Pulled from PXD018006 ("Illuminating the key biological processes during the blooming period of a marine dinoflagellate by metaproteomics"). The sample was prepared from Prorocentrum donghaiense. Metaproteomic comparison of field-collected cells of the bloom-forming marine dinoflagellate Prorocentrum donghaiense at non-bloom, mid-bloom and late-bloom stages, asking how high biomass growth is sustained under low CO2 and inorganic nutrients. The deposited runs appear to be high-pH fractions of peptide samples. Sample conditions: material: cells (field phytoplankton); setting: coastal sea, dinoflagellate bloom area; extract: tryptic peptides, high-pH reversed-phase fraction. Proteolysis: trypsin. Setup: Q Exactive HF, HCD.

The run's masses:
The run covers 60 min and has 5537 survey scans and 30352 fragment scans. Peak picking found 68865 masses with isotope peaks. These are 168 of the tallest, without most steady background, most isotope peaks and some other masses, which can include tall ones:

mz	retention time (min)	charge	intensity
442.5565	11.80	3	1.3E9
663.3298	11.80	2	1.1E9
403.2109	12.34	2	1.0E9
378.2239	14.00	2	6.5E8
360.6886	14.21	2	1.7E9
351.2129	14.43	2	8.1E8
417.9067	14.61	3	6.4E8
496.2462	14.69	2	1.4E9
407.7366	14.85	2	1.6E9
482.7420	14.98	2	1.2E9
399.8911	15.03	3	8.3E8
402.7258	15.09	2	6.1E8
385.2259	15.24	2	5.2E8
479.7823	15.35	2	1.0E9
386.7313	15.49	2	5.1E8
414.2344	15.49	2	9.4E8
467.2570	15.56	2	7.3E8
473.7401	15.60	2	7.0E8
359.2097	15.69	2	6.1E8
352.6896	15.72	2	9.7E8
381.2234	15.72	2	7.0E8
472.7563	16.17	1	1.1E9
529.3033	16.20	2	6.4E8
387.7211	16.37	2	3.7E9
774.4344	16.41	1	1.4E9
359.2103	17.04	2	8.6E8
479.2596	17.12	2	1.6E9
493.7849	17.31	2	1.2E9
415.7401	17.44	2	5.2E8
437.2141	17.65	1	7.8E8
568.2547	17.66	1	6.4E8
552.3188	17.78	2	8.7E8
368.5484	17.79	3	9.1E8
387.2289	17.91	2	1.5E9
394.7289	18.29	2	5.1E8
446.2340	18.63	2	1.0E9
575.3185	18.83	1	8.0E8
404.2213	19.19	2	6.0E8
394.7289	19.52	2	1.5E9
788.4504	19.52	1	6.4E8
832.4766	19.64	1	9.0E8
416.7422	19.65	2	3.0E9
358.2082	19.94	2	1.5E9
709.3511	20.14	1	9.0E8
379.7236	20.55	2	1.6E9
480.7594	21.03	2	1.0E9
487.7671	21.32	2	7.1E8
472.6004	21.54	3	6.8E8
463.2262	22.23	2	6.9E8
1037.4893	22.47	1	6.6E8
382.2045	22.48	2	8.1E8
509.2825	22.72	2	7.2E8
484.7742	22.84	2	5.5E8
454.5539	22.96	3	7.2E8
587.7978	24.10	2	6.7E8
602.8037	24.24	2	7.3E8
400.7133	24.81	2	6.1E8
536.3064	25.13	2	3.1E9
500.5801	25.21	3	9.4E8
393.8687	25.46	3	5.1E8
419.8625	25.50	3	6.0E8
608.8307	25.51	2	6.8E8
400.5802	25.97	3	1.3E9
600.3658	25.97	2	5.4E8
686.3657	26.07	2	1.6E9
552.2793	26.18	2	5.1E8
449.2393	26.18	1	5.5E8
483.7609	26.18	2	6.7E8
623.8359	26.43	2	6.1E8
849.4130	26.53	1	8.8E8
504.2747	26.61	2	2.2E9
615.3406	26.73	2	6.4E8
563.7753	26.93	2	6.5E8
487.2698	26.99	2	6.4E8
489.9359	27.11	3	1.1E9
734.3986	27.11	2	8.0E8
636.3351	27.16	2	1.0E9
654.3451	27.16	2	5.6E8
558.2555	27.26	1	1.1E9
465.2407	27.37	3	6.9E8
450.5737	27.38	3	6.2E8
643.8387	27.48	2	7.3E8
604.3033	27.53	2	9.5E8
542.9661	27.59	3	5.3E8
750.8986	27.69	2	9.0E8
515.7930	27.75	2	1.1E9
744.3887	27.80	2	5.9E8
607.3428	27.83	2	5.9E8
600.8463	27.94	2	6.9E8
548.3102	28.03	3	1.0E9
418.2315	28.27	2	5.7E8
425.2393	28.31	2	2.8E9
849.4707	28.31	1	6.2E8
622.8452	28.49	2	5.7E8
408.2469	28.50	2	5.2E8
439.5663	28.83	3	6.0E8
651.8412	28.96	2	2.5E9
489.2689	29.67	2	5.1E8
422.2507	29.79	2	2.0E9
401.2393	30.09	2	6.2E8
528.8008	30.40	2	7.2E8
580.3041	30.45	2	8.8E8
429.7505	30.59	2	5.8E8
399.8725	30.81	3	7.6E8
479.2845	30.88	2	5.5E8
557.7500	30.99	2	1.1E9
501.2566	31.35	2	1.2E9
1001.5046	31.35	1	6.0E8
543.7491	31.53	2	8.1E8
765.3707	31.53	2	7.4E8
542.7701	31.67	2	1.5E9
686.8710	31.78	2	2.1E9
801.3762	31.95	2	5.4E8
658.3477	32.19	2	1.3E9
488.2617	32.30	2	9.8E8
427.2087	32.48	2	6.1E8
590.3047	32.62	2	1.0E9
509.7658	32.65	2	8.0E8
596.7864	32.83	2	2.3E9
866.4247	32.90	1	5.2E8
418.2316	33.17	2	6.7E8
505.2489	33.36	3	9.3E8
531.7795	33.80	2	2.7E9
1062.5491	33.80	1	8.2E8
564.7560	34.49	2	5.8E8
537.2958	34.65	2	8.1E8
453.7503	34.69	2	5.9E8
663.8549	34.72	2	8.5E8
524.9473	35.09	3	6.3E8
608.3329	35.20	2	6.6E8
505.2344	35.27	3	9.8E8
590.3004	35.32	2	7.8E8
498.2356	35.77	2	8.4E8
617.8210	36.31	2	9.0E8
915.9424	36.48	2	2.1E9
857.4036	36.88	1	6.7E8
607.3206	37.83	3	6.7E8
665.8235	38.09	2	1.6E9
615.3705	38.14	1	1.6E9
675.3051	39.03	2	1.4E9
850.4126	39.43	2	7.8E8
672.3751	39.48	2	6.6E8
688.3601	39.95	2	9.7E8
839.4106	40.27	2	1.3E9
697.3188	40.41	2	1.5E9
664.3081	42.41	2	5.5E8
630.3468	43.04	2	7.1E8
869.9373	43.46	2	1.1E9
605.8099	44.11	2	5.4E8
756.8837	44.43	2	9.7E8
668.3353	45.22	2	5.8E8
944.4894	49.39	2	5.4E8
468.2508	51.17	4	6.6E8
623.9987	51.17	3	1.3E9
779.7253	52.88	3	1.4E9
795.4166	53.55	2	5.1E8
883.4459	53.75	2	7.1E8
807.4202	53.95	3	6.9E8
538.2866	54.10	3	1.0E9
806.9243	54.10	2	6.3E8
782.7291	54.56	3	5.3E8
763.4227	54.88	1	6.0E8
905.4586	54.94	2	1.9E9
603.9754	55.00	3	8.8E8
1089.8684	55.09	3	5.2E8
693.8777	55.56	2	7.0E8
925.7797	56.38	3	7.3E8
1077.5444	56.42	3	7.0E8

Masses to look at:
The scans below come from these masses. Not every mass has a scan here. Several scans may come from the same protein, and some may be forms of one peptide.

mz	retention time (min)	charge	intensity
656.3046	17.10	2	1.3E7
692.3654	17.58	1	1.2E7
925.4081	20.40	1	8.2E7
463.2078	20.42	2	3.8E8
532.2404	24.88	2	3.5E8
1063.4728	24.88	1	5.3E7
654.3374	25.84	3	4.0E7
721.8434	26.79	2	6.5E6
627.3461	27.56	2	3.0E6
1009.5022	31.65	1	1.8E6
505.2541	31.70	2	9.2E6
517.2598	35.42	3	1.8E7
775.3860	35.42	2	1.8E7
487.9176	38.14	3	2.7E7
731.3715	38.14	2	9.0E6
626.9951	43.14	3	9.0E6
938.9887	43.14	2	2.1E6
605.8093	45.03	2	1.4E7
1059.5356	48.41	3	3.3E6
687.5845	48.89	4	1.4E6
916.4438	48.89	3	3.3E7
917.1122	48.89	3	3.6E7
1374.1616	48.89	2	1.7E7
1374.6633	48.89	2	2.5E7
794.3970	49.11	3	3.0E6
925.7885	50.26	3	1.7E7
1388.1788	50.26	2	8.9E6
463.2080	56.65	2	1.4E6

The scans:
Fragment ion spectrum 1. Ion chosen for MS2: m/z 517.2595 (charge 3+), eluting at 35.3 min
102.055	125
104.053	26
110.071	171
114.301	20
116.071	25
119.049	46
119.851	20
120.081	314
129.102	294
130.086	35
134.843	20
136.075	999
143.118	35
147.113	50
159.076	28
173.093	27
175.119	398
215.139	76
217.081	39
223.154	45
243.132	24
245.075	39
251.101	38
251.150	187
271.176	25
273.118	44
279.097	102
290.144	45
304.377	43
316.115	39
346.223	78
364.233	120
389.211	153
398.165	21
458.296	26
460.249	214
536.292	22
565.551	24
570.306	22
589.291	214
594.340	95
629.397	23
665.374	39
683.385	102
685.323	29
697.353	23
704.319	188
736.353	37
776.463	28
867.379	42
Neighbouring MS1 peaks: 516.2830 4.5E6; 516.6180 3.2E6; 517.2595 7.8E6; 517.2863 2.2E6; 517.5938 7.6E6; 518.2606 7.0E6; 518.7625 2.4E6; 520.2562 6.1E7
Marked peaks:
136.08	imm. Y
175.12	y1
120.08	imm. F
460.25	y4
589.29	y5
704.32	y6
251.15	b2
110.07	imm. H
389.21	y3
102.06	imm. E
364.23	b3
279.10	int(YD)
683.39	b6
594.34	b5-18
346.22	b3-18
223.15	a2
290.14	y2
273.12	y2-17
867.38	y7
217.08	int(DE-28)
665.37	b6-18
245.08	int(DE)
316.12	int(DEA)
251.10	int(YD-28)
173.09	int(TA)
Suggested sequence: HLLFTAYDEAVDR
Reliability: 0.99

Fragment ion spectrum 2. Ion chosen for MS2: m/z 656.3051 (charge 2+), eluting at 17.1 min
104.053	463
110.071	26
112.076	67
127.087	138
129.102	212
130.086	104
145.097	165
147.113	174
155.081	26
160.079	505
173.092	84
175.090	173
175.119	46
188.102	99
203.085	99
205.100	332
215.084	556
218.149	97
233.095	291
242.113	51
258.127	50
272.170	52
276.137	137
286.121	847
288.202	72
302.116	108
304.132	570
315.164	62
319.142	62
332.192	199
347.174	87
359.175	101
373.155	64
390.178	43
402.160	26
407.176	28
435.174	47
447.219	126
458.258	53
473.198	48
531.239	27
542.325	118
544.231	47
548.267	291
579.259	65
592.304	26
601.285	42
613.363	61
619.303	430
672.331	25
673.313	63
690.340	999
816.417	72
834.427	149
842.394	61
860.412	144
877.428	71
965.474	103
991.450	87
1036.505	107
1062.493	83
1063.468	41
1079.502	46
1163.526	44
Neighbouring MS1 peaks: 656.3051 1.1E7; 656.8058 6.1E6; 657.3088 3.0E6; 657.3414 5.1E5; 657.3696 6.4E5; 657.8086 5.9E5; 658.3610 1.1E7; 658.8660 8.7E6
Marked peaks:
690.34	y7
286.12	b3-18
304.13	b3
215.08	b2-18
104.05	imm. M
619.30	y6
205.10	a2
233.10	b2
548.27	y5
129.10	y1-18
332.19	y3
147.11	y1
145.10	int(TA-28)
276.14	a3
447.22	y4
130.09	y1-17
218.15	y2
991.45	y9-17
173.09	int(TA)
1062.49	y10-17
673.31	y7-17
315.16	y3-17
319.14	int(M(ox)K(carb))
1163.53	y11-17
390.18	int(AM(ox)K(carb))
531.24	y5-17
155.08	int(TA-18)
402.16	int(ATDN)
672.33	y7-18
Suggested sequence: MTAM(ox)K(carb)AATDNAK
Reliability: 0.90

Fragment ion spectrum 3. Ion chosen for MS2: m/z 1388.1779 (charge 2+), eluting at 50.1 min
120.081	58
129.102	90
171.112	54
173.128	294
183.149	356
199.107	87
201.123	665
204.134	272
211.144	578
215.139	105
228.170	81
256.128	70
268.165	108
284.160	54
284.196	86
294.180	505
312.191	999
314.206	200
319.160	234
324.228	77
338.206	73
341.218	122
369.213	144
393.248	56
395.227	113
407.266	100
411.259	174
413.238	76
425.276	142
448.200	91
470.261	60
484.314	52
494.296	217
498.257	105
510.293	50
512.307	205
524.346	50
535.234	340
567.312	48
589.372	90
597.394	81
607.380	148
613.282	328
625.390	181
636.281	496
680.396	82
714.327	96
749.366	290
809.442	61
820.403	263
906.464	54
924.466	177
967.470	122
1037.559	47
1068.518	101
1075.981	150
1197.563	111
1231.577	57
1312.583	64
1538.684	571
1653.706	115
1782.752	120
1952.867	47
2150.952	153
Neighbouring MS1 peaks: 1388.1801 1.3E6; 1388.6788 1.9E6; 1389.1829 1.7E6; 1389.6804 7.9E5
Marked peaks: -
Suggested sequence: unassigned

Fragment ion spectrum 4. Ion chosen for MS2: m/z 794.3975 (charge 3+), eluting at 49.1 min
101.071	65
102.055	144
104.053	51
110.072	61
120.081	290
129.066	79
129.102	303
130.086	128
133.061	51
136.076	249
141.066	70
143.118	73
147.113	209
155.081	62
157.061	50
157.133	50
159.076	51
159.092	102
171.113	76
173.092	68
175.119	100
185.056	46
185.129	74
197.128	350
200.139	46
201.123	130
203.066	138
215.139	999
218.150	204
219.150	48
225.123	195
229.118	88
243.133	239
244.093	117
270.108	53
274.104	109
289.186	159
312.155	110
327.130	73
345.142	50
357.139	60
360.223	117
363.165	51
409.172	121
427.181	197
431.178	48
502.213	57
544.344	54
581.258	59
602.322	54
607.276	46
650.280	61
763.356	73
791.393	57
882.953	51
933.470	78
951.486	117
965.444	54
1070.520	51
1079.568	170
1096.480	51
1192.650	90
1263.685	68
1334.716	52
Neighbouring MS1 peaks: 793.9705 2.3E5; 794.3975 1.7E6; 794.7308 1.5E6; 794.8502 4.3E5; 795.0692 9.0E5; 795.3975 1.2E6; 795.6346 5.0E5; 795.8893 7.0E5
Marked peaks:
215.14	a2
129.10	y1-18
136.08	imm. Y
243.13	b2
147.11	y1
218.15	y2
427.18	b4-18
225.12	b2-18
1079.57	y10
289.19	y3
102.06	a1
203.07	int(SD)
201.12	y2-17
130.09	y1-17
360.22	y4
951.49	y9
312.16	b3-18
274.10	int(SDA)
1192.65	y11
933.47	y18^2
185.13	int(AI)
173.09	int(AT)
1263.69	y12
155.08	int(AT-18)
544.34	y6
1334.72	y13
882.95	y17^2
157.13	int(AI-28)
431.18	int(ATEE)
185.06	int(SD-18)
200.14	y2-18
Suggested sequence: ELSDATATEEAAIKDYEALAAAK
Reliability: 0.99

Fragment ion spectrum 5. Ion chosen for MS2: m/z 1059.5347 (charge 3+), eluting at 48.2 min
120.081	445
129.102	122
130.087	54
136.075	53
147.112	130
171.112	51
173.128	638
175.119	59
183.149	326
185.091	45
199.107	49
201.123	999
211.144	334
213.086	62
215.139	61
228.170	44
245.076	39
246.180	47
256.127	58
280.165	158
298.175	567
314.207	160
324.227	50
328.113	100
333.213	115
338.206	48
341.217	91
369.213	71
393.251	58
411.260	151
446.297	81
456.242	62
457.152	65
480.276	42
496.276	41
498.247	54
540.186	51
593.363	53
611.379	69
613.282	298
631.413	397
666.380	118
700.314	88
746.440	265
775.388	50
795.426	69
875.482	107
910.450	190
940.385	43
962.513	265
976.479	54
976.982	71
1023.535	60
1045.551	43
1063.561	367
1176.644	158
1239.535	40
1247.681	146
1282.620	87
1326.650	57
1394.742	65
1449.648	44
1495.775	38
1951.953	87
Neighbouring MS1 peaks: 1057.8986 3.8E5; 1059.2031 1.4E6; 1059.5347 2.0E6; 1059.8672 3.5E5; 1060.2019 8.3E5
Marked peaks:
201.12	b2
173.13	a2
298.18	int(PLS)
120.08	imm. F
631.41	y6
1063.56	y10
211.14	int(LP)
183.15	int(LP-28)
613.28	int(PTGIED)
746.44	y7
962.51	y9
314.21	b3
280.17	int(PLS-18)
1176.64	y11
411.26	b4
1247.68	y12
147.11	y1
129.10	y1-18
333.21	y3
875.48	y8
328.11	int(DPD)
1951.95	y18
1282.62	y24^2
446.30	y4
976.98	y18^2 M+1
369.21	int(PTGI)
611.38	b6
1394.74	y13
457.15	int(EDPD)
213.09	int(DP)
215.14	y4-17^2
256.13	int(PTG)
393.25	b4-18
976.48	y18^2
130.09	y1-17
593.36	b6-18
171.11	int(GI)
324.23	int(LPL)
199.11	int(PT)
246.18	y2
185.09	int(SP)
228.17	y2-18
1045.55	y10-18
496.28	int(PLSPT)
245.08	int(ED)
Suggested sequence: TVLPLSPTGIEDPDDETFALTSEDGKLSVK isolated at M+2
Reliability: 0.99

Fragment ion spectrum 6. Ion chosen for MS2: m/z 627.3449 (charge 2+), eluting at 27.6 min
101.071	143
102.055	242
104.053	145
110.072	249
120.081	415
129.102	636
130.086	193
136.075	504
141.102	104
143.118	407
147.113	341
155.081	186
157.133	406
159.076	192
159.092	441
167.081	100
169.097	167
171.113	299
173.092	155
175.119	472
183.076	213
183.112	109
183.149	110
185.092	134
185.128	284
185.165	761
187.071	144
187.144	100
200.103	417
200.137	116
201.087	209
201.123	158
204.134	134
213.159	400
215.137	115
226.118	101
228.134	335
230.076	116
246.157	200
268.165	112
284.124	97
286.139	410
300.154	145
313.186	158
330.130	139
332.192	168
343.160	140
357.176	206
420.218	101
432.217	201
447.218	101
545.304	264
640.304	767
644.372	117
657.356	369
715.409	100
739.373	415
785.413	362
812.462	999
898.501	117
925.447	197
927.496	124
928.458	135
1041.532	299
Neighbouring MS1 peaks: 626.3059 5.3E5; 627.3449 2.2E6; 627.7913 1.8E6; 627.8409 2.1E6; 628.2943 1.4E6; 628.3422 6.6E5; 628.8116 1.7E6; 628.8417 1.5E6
Marked peaks:
812.46	y8
185.17	a2
175.12	y1
213.16	b2
1041.53	y10
545.30	y5
102.06	imm. E
432.22	y4
246.16	y2
300.15	int(IGE)
343.16	int(LND)
927.50	y9
644.37	y6
268.17	int(PAV)
715.41	y7
284.12	int(DPA)
Suggested sequence: VLNDPAVIGEAR
Reliability: 0.99

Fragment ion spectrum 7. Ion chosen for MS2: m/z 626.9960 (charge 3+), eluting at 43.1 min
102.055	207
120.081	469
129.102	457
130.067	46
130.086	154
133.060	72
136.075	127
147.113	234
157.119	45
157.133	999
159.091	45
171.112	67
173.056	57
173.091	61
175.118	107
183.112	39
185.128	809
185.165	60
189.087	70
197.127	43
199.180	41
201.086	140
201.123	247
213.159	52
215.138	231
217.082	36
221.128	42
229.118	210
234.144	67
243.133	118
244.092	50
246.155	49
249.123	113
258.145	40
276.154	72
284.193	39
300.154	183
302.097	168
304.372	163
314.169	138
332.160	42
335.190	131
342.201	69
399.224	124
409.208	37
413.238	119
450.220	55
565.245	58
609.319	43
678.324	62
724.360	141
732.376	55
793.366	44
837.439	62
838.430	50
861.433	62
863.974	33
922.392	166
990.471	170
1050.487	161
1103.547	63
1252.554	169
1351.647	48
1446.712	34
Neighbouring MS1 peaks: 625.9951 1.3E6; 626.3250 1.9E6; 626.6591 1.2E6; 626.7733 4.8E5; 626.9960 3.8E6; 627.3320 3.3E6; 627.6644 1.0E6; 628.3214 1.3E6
Marked peaks:
157.13	a2
185.13	b2
129.10	y1-18
201.12	int(LD-28)
147.11	y1
229.12	int(LD)
102.06	imm. E
300.15	int(ALD)
1252.55	y11
922.39	y8
1050.49	y9
130.09	y1-17
724.36	y13-17^2
335.19	y3
399.22	int(DIVA)
413.24	b4
189.09	int(TS)
342.20	int(LDI)
234.14	y2
171.11	int(VA)
678.32	y6
185.17	int(IV-28)
565.25	y5
450.22	y4
213.16	int(IV)
1351.65	y12
793.37	y7
258.15	int(KE)
217.08	int(DT)
1446.71	y13-18
Suggested sequence: LALDIVAMKEDIDDTSK isolated at M+2
Reliability: 0.99

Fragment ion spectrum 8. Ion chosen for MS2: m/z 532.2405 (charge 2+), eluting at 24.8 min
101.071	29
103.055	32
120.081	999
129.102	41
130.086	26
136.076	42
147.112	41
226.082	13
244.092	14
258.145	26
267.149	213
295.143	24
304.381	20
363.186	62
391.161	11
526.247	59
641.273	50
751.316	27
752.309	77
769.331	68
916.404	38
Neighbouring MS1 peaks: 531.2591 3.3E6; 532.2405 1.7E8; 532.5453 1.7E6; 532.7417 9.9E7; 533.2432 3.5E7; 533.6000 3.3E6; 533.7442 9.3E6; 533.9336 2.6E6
Marked peaks:
120.08	imm. F
267.15	a2
752.31	y6-17
769.33	y6
363.19	y3
526.25	y4
641.27	y5
136.08	imm. Y
129.10	y1-18
147.11	y1
916.40	y7
101.07	imm. Q
751.32	y6-18
258.15	y2-18
130.09	y1-17
295.14	b2
244.09	int(QD)
391.16	int(FQD)
Suggested sequence: FFQDYSEK
Reliability: 0.99

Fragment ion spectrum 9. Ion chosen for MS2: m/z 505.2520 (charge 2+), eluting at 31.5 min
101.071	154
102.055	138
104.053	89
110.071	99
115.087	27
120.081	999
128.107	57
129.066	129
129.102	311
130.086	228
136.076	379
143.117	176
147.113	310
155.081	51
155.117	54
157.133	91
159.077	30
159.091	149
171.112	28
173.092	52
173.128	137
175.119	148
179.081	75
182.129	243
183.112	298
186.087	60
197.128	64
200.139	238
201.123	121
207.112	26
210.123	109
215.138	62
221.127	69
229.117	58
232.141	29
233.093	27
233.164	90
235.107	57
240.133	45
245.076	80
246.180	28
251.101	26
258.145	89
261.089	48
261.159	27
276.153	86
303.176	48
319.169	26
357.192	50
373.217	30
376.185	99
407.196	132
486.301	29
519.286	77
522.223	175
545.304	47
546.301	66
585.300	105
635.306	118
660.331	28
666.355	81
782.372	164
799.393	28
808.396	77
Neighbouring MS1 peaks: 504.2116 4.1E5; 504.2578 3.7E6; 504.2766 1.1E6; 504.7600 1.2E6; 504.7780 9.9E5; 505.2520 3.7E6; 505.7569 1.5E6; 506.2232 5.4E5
Marked peaks:
120.08	imm. F
129.10	y1-18
147.11	y1
200.14	a2
130.09	y1-17
522.22	y4
782.37	y6
101.07	a1
102.06	imm. E
407.20	y3
201.12	int(LD-28)
635.31	y5
210.12	b2-18
585.30	b5-18
376.19	int(FLD)
233.16	int(FL-28)
104.05	imm. M
258.15	y2-18
276.15	y2
229.12	int(LD)
357.19	b3-18
261.09	int(ME)
261.16	int(FL)
233.09	int(ME-28)
Suggested sequence: QVFLDMEK
Reliability: 0.90

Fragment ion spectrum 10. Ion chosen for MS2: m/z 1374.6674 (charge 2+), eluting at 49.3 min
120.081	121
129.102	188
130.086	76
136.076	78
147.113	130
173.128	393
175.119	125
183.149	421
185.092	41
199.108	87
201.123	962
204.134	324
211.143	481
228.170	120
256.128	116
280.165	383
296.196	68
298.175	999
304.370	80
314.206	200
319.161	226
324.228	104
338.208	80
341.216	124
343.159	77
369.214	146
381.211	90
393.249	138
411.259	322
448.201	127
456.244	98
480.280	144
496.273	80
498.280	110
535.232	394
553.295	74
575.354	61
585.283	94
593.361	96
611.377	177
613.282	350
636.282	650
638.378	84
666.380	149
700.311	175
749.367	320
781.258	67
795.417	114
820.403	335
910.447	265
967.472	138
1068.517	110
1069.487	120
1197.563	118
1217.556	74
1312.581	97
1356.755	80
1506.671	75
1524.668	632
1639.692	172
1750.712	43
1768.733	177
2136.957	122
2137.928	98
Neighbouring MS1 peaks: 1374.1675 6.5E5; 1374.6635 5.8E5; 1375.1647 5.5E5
Marked peaks:
298.18	int(PLS)
201.12	b2
636.28	y6
1524.67	y14
211.14	int(LP)
183.15	int(LP-28)
535.23	y5
173.13	a2
280.17	int(PLS-18)
613.28	int(PTGIED)
820.40	y8
204.13	y2
411.26	b4
749.37	y7
319.16	y3
314.21	b3
129.10	y1-18
611.38	b6
1768.73	y16
1639.69	y15
369.21	int(PTGI)
393.25	b4-18
967.47	y9
147.11	y1
448.20	y4
2136.96	y20
120.08	imm. F
1197.56	y11
256.13	int(PTG)
1068.52	y10
324.23	int(LPL)
1312.58	y12
593.36	b6-18
199.11	int(PT)
496.27	int(PLSPT)
343.16	int(SPTG)
130.09	y1-17
1217.56	y23^2
553.30	int(PLSPTG)
296.20	b3-18
1750.71	y16-18
185.09	int(SP)
Suggested sequence: TVLPLSPTGIEDPDDETFALTSEDGK isolated at M+1
Reliability: 0.99

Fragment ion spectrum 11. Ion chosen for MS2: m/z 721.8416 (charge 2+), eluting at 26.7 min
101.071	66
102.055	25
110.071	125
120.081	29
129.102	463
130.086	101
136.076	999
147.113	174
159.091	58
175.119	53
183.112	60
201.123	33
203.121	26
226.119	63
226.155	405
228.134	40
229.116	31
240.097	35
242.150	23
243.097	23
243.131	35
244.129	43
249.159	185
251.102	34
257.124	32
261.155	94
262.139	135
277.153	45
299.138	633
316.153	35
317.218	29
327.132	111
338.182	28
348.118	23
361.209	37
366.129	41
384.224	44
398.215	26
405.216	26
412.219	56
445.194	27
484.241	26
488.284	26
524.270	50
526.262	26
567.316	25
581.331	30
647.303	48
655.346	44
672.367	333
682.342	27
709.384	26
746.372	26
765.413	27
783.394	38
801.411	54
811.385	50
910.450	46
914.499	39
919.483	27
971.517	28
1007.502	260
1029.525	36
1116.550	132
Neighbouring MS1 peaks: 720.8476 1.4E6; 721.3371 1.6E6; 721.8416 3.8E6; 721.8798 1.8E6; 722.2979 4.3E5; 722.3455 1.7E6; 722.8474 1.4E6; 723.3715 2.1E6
Marked peaks:
136.08	imm. Y
299.14	a2
129.10	y1-18
672.37	y6
147.11	y1
1116.55	y10
327.13	b2
130.09	y1-17
261.16	y2
412.22	int(PSNI)
801.41	y7
655.35	y6-17
244.13	y2-17
366.13	int(YSD)
228.13	int(NI)
914.50	y8
783.39	y7-18
1029.53	y9
316.15	int(SDL)
251.10	int(YS)
201.12	int(DL-28)
229.12	int(DL)
445.19	int(SDLE)
488.28	y4
526.26	int(PSNIN)
102.06	imm. E
348.12	int(YSD-18)
Suggested sequence: YYSDLEPSNINK
Reliability: 0.99

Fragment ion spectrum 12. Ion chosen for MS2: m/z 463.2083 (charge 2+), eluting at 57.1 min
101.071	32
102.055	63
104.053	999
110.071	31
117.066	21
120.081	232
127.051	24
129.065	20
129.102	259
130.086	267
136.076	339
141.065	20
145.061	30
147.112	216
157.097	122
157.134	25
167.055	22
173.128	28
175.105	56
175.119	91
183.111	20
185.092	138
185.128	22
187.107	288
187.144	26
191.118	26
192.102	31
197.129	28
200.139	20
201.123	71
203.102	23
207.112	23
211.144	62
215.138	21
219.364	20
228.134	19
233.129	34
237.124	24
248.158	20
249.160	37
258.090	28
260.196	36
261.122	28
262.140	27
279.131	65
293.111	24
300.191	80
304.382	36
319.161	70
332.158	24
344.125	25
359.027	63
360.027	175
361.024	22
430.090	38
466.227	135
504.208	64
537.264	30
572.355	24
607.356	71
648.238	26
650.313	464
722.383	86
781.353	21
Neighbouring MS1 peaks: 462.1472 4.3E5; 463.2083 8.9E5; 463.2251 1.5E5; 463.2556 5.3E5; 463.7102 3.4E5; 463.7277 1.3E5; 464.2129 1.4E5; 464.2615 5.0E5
Marked peaks:
104.05	imm. M
650.31	y6
130.09	y1-17
129.10	y1-18
120.08	imm. F
147.11	y1
185.09	int(P(ox)A)
466.23	y4
157.10	int(P(ox)A-28)
319.16	y3
504.21	int(P(ox)AFGD)
145.06	b2
537.26	y5
258.09	b3-18
262.14	y2
127.05	b2-18
332.16	int(P(ox)AF)
781.35	y7
117.07	a2
Suggested sequence: GSMP(ox)AFGDK
Reliability: 0.80

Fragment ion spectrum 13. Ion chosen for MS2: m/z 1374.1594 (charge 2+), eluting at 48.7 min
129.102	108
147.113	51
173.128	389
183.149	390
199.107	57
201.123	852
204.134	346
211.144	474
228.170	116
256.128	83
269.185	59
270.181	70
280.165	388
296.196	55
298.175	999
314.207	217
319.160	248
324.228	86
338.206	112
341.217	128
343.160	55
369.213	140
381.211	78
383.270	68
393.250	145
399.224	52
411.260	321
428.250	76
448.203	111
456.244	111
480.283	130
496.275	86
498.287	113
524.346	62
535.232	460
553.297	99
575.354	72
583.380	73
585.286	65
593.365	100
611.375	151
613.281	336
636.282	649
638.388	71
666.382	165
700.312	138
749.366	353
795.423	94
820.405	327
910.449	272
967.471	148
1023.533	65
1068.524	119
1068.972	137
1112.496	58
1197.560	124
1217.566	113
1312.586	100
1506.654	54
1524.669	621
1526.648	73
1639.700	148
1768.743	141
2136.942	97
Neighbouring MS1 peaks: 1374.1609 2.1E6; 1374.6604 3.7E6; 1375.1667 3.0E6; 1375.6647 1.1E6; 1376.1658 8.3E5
Marked peaks:
298.18	int(PLS)
201.12	b2
636.28	y6
1524.67	y14
211.14	int(LP)
535.23	y5
183.15	int(LP-28)
173.13	a2
280.17	int(PLS-18)
749.37	y7
204.13	y2
613.28	int(PTGIED)
820.41	y8
411.26	b4
319.16	y3
314.21	b3
611.38	b6
967.47	y9
1639.70	y15
393.25	b4-18
1768.74	y16
369.21	int(PTGI)
1068.97	y20^2
1197.56	y11
1068.52	y10
1217.57	y23^2
448.20	y4
129.10	y1-18
593.37	b6-18
1312.59	y12
553.30	int(PLSPTG)
2136.94	y20
324.23	int(LPL)
496.28	int(PLSPT)
256.13	int(PTG)
583.38	a6
524.35	b5
1112.50	y21^2
199.11	int(PT)
296.20	b3-18
343.16	int(SPTG)
1506.65	y14-18
399.22	int(LSPT)
147.11	y1
Suggested sequence: TVLPLSPTGIEDPDDETFALTSEDGK
Reliability: 0.99

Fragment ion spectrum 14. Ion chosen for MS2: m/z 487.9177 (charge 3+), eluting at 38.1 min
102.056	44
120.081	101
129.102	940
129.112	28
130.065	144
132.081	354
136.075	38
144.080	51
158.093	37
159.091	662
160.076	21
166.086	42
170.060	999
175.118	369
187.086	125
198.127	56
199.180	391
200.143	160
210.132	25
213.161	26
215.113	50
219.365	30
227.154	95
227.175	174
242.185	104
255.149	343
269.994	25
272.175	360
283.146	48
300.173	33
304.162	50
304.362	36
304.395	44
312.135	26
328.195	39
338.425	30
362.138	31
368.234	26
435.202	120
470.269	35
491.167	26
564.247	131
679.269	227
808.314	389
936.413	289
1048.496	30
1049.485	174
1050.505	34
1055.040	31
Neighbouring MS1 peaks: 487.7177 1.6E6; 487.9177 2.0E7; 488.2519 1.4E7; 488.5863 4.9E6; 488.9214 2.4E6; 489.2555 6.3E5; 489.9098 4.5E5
Marked peaks:
159.09	imm. W
808.31	y6
175.12	y1
272.18	a2
936.41	y7
679.27	y5
1049.49	y8
564.25	y4
435.20	y3
304.16	y2
102.06	imm. E
158.09	y1-17
300.17	b2
129.11	imm. R
Suggested sequence: WLLLKEDEMER
Reliability: 0.99

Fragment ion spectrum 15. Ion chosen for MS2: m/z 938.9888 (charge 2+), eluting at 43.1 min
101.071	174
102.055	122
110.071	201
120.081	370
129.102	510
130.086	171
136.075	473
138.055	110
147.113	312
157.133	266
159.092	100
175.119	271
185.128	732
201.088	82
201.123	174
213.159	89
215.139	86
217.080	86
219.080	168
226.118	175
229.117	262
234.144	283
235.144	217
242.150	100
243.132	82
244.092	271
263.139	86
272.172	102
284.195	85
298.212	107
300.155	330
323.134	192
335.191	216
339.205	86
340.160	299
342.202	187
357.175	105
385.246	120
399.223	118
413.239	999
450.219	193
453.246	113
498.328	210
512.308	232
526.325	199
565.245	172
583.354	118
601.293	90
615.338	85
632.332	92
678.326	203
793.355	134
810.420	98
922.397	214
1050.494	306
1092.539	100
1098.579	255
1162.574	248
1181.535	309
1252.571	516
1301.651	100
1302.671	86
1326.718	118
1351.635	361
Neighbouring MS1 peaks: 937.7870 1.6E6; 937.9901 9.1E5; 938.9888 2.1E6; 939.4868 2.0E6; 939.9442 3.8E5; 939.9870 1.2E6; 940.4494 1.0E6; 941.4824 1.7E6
Marked peaks:
413.24	b4
185.13	b2
1252.57	y11
129.10	y1-18
1351.64	y12
300.16	int(ALD)
147.11	y1
1181.54	y10
1050.49	y9
234.14	y2
157.13	a2
229.12	int(LD)
335.19	y3
922.40	y8
498.33	a5
678.33	y6
526.33	b5
450.22	y4
342.20	int(LDI)
201.12	int(LD-28)
565.25	y5
130.09	y1-17
793.36	y7
102.06	imm. E
385.25	a4
399.22	int(DIVA)
298.21	b3
213.16	int(IV)
217.08	int(DT)
284.20	int(IVA)
Suggested sequence: LALDIVAMKEDIDDTSK
Reliability: 0.90

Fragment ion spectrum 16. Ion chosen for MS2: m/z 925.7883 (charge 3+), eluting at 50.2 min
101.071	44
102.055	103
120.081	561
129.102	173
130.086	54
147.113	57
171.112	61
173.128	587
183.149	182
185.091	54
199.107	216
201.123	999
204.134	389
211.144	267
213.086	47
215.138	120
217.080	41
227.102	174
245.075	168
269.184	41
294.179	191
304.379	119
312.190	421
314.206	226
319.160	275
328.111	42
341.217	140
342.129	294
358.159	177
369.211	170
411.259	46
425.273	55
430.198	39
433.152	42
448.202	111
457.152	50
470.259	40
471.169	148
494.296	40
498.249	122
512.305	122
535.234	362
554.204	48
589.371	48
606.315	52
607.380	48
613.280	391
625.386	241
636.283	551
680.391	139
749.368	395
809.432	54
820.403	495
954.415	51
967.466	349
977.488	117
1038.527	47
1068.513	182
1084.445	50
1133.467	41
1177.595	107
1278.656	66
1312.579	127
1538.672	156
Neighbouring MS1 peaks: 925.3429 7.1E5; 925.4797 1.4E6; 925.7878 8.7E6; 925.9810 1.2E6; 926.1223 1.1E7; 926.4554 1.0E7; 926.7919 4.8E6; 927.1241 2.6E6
Marked peaks: -
Suggested sequence: unknown

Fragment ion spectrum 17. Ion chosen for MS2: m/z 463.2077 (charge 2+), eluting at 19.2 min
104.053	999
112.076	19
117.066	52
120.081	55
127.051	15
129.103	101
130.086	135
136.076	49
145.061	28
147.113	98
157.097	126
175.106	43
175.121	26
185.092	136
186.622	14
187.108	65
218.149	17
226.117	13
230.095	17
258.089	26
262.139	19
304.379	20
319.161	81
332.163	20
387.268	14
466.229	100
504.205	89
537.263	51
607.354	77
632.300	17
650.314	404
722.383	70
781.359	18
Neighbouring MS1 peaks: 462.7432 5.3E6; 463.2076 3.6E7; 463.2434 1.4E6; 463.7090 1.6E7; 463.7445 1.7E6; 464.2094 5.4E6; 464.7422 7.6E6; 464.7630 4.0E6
Marked peaks:
104.05	imm. M
650.31	y6
185.09	int(P(ox)A)
130.09	y1-17
157.10	int(P(ox)A-28)
129.10	y1-18
466.23	y4
147.11	y1
504.21	int(P(ox)AFGD)
319.16	y3
120.08	imm. F
117.07	a2
537.26	y5
145.06	b2
258.09	b3-18
332.16	int(P(ox)AF)
262.14	y2
781.36	y7
632.30	y6-18
127.05	b2-18
Suggested sequence: GSMP(ox)AFGDK
Reliability: 0.90

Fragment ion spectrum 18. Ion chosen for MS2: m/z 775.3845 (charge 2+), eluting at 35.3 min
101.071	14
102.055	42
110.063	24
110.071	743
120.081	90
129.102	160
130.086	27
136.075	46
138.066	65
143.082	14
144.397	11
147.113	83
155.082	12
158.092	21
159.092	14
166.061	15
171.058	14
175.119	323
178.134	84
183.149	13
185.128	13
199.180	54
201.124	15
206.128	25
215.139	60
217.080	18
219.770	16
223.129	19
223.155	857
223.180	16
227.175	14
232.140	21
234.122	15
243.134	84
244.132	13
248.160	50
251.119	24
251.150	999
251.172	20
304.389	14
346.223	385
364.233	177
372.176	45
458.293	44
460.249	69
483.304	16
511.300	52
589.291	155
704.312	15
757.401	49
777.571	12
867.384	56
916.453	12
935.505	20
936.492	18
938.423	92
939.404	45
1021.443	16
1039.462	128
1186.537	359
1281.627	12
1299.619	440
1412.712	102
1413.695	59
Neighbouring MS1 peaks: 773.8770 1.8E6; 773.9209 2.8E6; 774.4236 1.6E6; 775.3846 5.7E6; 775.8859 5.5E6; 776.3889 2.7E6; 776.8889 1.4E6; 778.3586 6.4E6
The same neutral mass as scan 1, in a different charge state and at about the same time. The peaks in common include that scan's b2, b3, y1, y4, y5, y6 and y7.
Marked peaks:
251.15	b2
223.16	a2
110.07	imm. H
1299.62	y11
346.22	b3-18
1186.54	y10
175.12	y1
364.23	b3
589.29	y5
1039.46	y9
1412.71	y12
938.42	y8
120.08	imm. F
460.25	y4
867.38	y7
199.18	int(LL-28)
511.30	b4
136.08	imm. Y
102.06	imm. E
158.09	y1-17
1021.44	y9-18
483.30	a4
704.31	y6
227.18	int(LL)
1281.63	y11-18
Suggested sequence: HLLFTAYDEAVDR
Reliability: 0.99

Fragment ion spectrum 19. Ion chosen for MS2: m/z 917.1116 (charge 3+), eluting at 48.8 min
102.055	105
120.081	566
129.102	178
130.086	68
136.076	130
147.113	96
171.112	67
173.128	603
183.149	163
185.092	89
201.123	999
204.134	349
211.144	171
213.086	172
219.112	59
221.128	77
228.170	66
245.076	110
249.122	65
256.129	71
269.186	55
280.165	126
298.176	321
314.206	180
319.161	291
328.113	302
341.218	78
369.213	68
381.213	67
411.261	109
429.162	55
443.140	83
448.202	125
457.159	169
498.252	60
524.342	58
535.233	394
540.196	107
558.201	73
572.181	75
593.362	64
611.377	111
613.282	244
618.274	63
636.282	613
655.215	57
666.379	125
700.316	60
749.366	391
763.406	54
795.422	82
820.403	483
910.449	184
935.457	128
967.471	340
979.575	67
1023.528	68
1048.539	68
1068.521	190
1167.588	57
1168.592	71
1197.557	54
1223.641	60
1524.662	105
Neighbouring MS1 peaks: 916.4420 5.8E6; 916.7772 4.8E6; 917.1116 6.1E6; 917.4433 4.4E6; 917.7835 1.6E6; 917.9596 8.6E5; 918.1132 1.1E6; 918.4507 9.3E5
Marked peaks:
201.12	b2
636.28	y6
173.13	a2
120.08	imm. F
820.40	y8
535.23	y5
749.37	y7
204.13	y2
967.47	y9
298.18	int(PLS)
328.11	int(DPD)
319.16	y3
613.28	int(PTGIED)
1068.52	y10
910.45	precursor-18^3
314.21	b3
129.10	y1-18
213.09	int(DP)
211.14	int(LP)
457.16	int(EDPD)
183.15	int(LP-28)
280.17	int(PLS-18)
448.20	y4
611.38	b6
245.08	int(ED)
411.26	b4
102.06	imm. E
1524.66	y14
147.11	y1
185.09	int(SP)
443.14	int(DPDD)
221.13	int(TF-28)
558.20	int(PDDET)
256.13	int(PTG)
369.21	int(PTGI)
130.09	y1-17
171.11	int(GI)
979.58	b10
249.12	int(TF)
593.36	b6-18
618.27	y6-18
1223.64	b12
498.25	int(PTGIE)
219.11	int(FA)
524.34	b5
1197.56	y11
Suggested sequence: TVLPLSPTGIEDPDDETFALTSEDGK isolated at M+2
Reliability: 0.99

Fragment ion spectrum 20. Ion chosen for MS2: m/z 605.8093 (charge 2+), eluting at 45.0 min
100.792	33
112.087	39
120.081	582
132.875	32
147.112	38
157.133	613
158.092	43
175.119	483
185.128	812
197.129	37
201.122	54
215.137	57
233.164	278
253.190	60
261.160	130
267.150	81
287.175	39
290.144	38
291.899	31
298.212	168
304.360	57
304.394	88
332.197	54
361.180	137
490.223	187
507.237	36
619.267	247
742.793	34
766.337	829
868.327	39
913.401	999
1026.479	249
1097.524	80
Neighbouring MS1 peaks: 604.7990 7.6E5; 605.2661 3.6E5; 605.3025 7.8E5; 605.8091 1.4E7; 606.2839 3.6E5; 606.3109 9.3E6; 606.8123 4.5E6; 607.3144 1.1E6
Marked peaks: -
Suggested sequence: unknown

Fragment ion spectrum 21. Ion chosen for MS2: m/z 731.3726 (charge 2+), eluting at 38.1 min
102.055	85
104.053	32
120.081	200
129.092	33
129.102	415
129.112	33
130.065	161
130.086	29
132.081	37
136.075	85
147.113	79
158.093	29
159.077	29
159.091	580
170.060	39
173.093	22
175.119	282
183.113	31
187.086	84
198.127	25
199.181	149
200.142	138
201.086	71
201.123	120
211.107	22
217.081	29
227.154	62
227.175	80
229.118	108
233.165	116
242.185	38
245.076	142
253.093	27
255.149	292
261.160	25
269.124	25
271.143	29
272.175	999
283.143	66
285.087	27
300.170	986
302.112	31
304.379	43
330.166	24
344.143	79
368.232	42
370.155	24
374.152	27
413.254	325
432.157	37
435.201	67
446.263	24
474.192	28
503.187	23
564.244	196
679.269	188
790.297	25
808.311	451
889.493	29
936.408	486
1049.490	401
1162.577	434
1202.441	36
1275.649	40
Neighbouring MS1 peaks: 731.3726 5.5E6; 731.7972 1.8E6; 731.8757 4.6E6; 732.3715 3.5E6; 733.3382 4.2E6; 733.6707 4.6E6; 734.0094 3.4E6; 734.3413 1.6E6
Same neutral mass as scan 14, in a different charge state and at about the same time. Shared peaks include that scan's b2, y1, y3, y4, y5, y6, y7 and y8.
Marked peaks:
272.18	a2
300.17	b2
159.09	imm. W
936.41	y7
808.31	y6
1162.58	y9
1049.49	y8
413.25	b3
175.12	y1
564.24	y4
679.27	y5
199.18	int(LL-28)
245.08	int(ED)
102.06	imm. E
227.18	int(LL)
435.20	y3
1275.65	y10
242.19	int(LK)
129.11	imm. R
104.05	imm. M
217.08	int(ED-28)
158.09	y1-17
790.30	y6-18
Suggested sequence: WLLLKEDEMER
Reliability: 0.99

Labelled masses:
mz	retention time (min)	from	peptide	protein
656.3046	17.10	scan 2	MTAM(ox)K(carb)AATDNAK	F-ATPase gamma subunit (A0ABN9S2D6)
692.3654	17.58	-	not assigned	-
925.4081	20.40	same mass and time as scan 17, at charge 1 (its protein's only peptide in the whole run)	GSMP(ox)AFGDK	Cytochrome c-553 (A0ABN9VBZ3) (rests on one peptide)
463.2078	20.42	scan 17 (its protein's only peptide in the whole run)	GSMP(ox)AFGDK	Cytochrome c-553 (A0ABN9VBZ3) (rests on one peptide)
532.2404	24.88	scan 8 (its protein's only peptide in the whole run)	FFQDYSEK	Uncharacterized protein (A0ABN9TV03) (rests on one peptide)
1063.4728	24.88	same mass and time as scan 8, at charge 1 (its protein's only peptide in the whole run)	FFQDYSEK	Uncharacterized protein (A0ABN9TV03) (rests on one peptide)
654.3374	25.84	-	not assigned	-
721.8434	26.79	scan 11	YYSDLEPSNINK	Dynamin-type G domain-containing protein (A0ABN9X1G9)
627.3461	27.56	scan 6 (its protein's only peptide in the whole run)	VLNDPAVIGEAR	WWE domain-containing protein (A0ABN9S250) (rests on one peptide)
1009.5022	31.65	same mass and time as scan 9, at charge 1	QVFLDMEK	Enoyl-CoA hydratase (A0ABN9Q4L5)
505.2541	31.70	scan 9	QVFLDMEK	Enoyl-CoA hydratase (A0ABN9Q4L5)
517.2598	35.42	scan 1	HLLFTAYDEAVDR	Dynamin-type G domain-containing protein (A0ABN9X1G9)
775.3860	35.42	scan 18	HLLFTAYDEAVDR	Dynamin-type G domain-containing protein (A0ABN9X1G9)
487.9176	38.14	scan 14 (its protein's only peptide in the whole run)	WLLLKEDEMER	JmjC domain-containing protein (A0ABN9Y509) (rests on one peptide)
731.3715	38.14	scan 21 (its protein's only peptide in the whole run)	WLLLKEDEMER	JmjC domain-containing protein (A0ABN9Y509) (rests on one peptide)
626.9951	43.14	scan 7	LALDIVAMKEDIDDTSK isolated at M+2	Phage tail tape measure protein (A0ABN9R484)
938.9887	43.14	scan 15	LALDIVAMKEDIDDTSK	Phage tail tape measure protein (A0ABN9R484)
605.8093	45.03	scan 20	not assigned	-
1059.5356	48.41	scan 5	TVLPLSPTGIEDPDDETFALTSEDGKLSVK isolated at M+2	F-ATPase gamma subunit (A0ABN9S2D6)
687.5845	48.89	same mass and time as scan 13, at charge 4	TVLPLSPTGIEDPDDETFALTSEDGK	F-ATPase gamma subunit (A0ABN9S2D6)
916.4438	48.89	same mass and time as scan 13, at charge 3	TVLPLSPTGIEDPDDETFALTSEDGK	F-ATPase gamma subunit (A0ABN9S2D6)
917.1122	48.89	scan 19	TVLPLSPTGIEDPDDETFALTSEDGK isolated at M+2	F-ATPase gamma subunit (A0ABN9S2D6)
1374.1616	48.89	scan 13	TVLPLSPTGIEDPDDETFALTSEDGK	F-ATPase gamma subunit (A0ABN9S2D6)
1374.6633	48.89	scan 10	TVLPLSPTGIEDPDDETFALTSEDGK isolated at M+1	F-ATPase gamma subunit (A0ABN9S2D6)
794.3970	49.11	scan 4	ELSDATATEEAAIKDYEALAAAK	Phage tail tape measure protein (A0ABN9R484)
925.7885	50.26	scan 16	not assigned	-
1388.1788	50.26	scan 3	not assigned	-
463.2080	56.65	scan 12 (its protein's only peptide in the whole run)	GSMP(ox)AFGDK (uncertain)	Cytochrome c-553 (A0ABN9VBZ3), if the peptide is right (rests on one peptide)

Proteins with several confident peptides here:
- Scans 1, 11 and 18: 2 peptides of Dynamin-type G domain-containing protein (PCOR1329_LOCUS71379, A0ABN9X1G9, Prorocentrum cordatum). These scans cover residues 191-202 and 515-527 of its 700 residues.
- Scans 2, 5, 10, 13 and 19: 3 peptides of F-ATPase gamma subunit (PCOR1329_LOCUS25921, A0ABN9S2D6, Prorocentrum cordatum). These scans cover residues 333-362 and 416-427 of its 514 residues.
- Scans 4, 7 and 15: 2 peptides of Phage tail tape measure protein (PCOR1329_LOCUS15787, A0ABN9R484, Prorocentrum cordatum). These scans cover residues 63-85 and 106-122 of its 142 residues.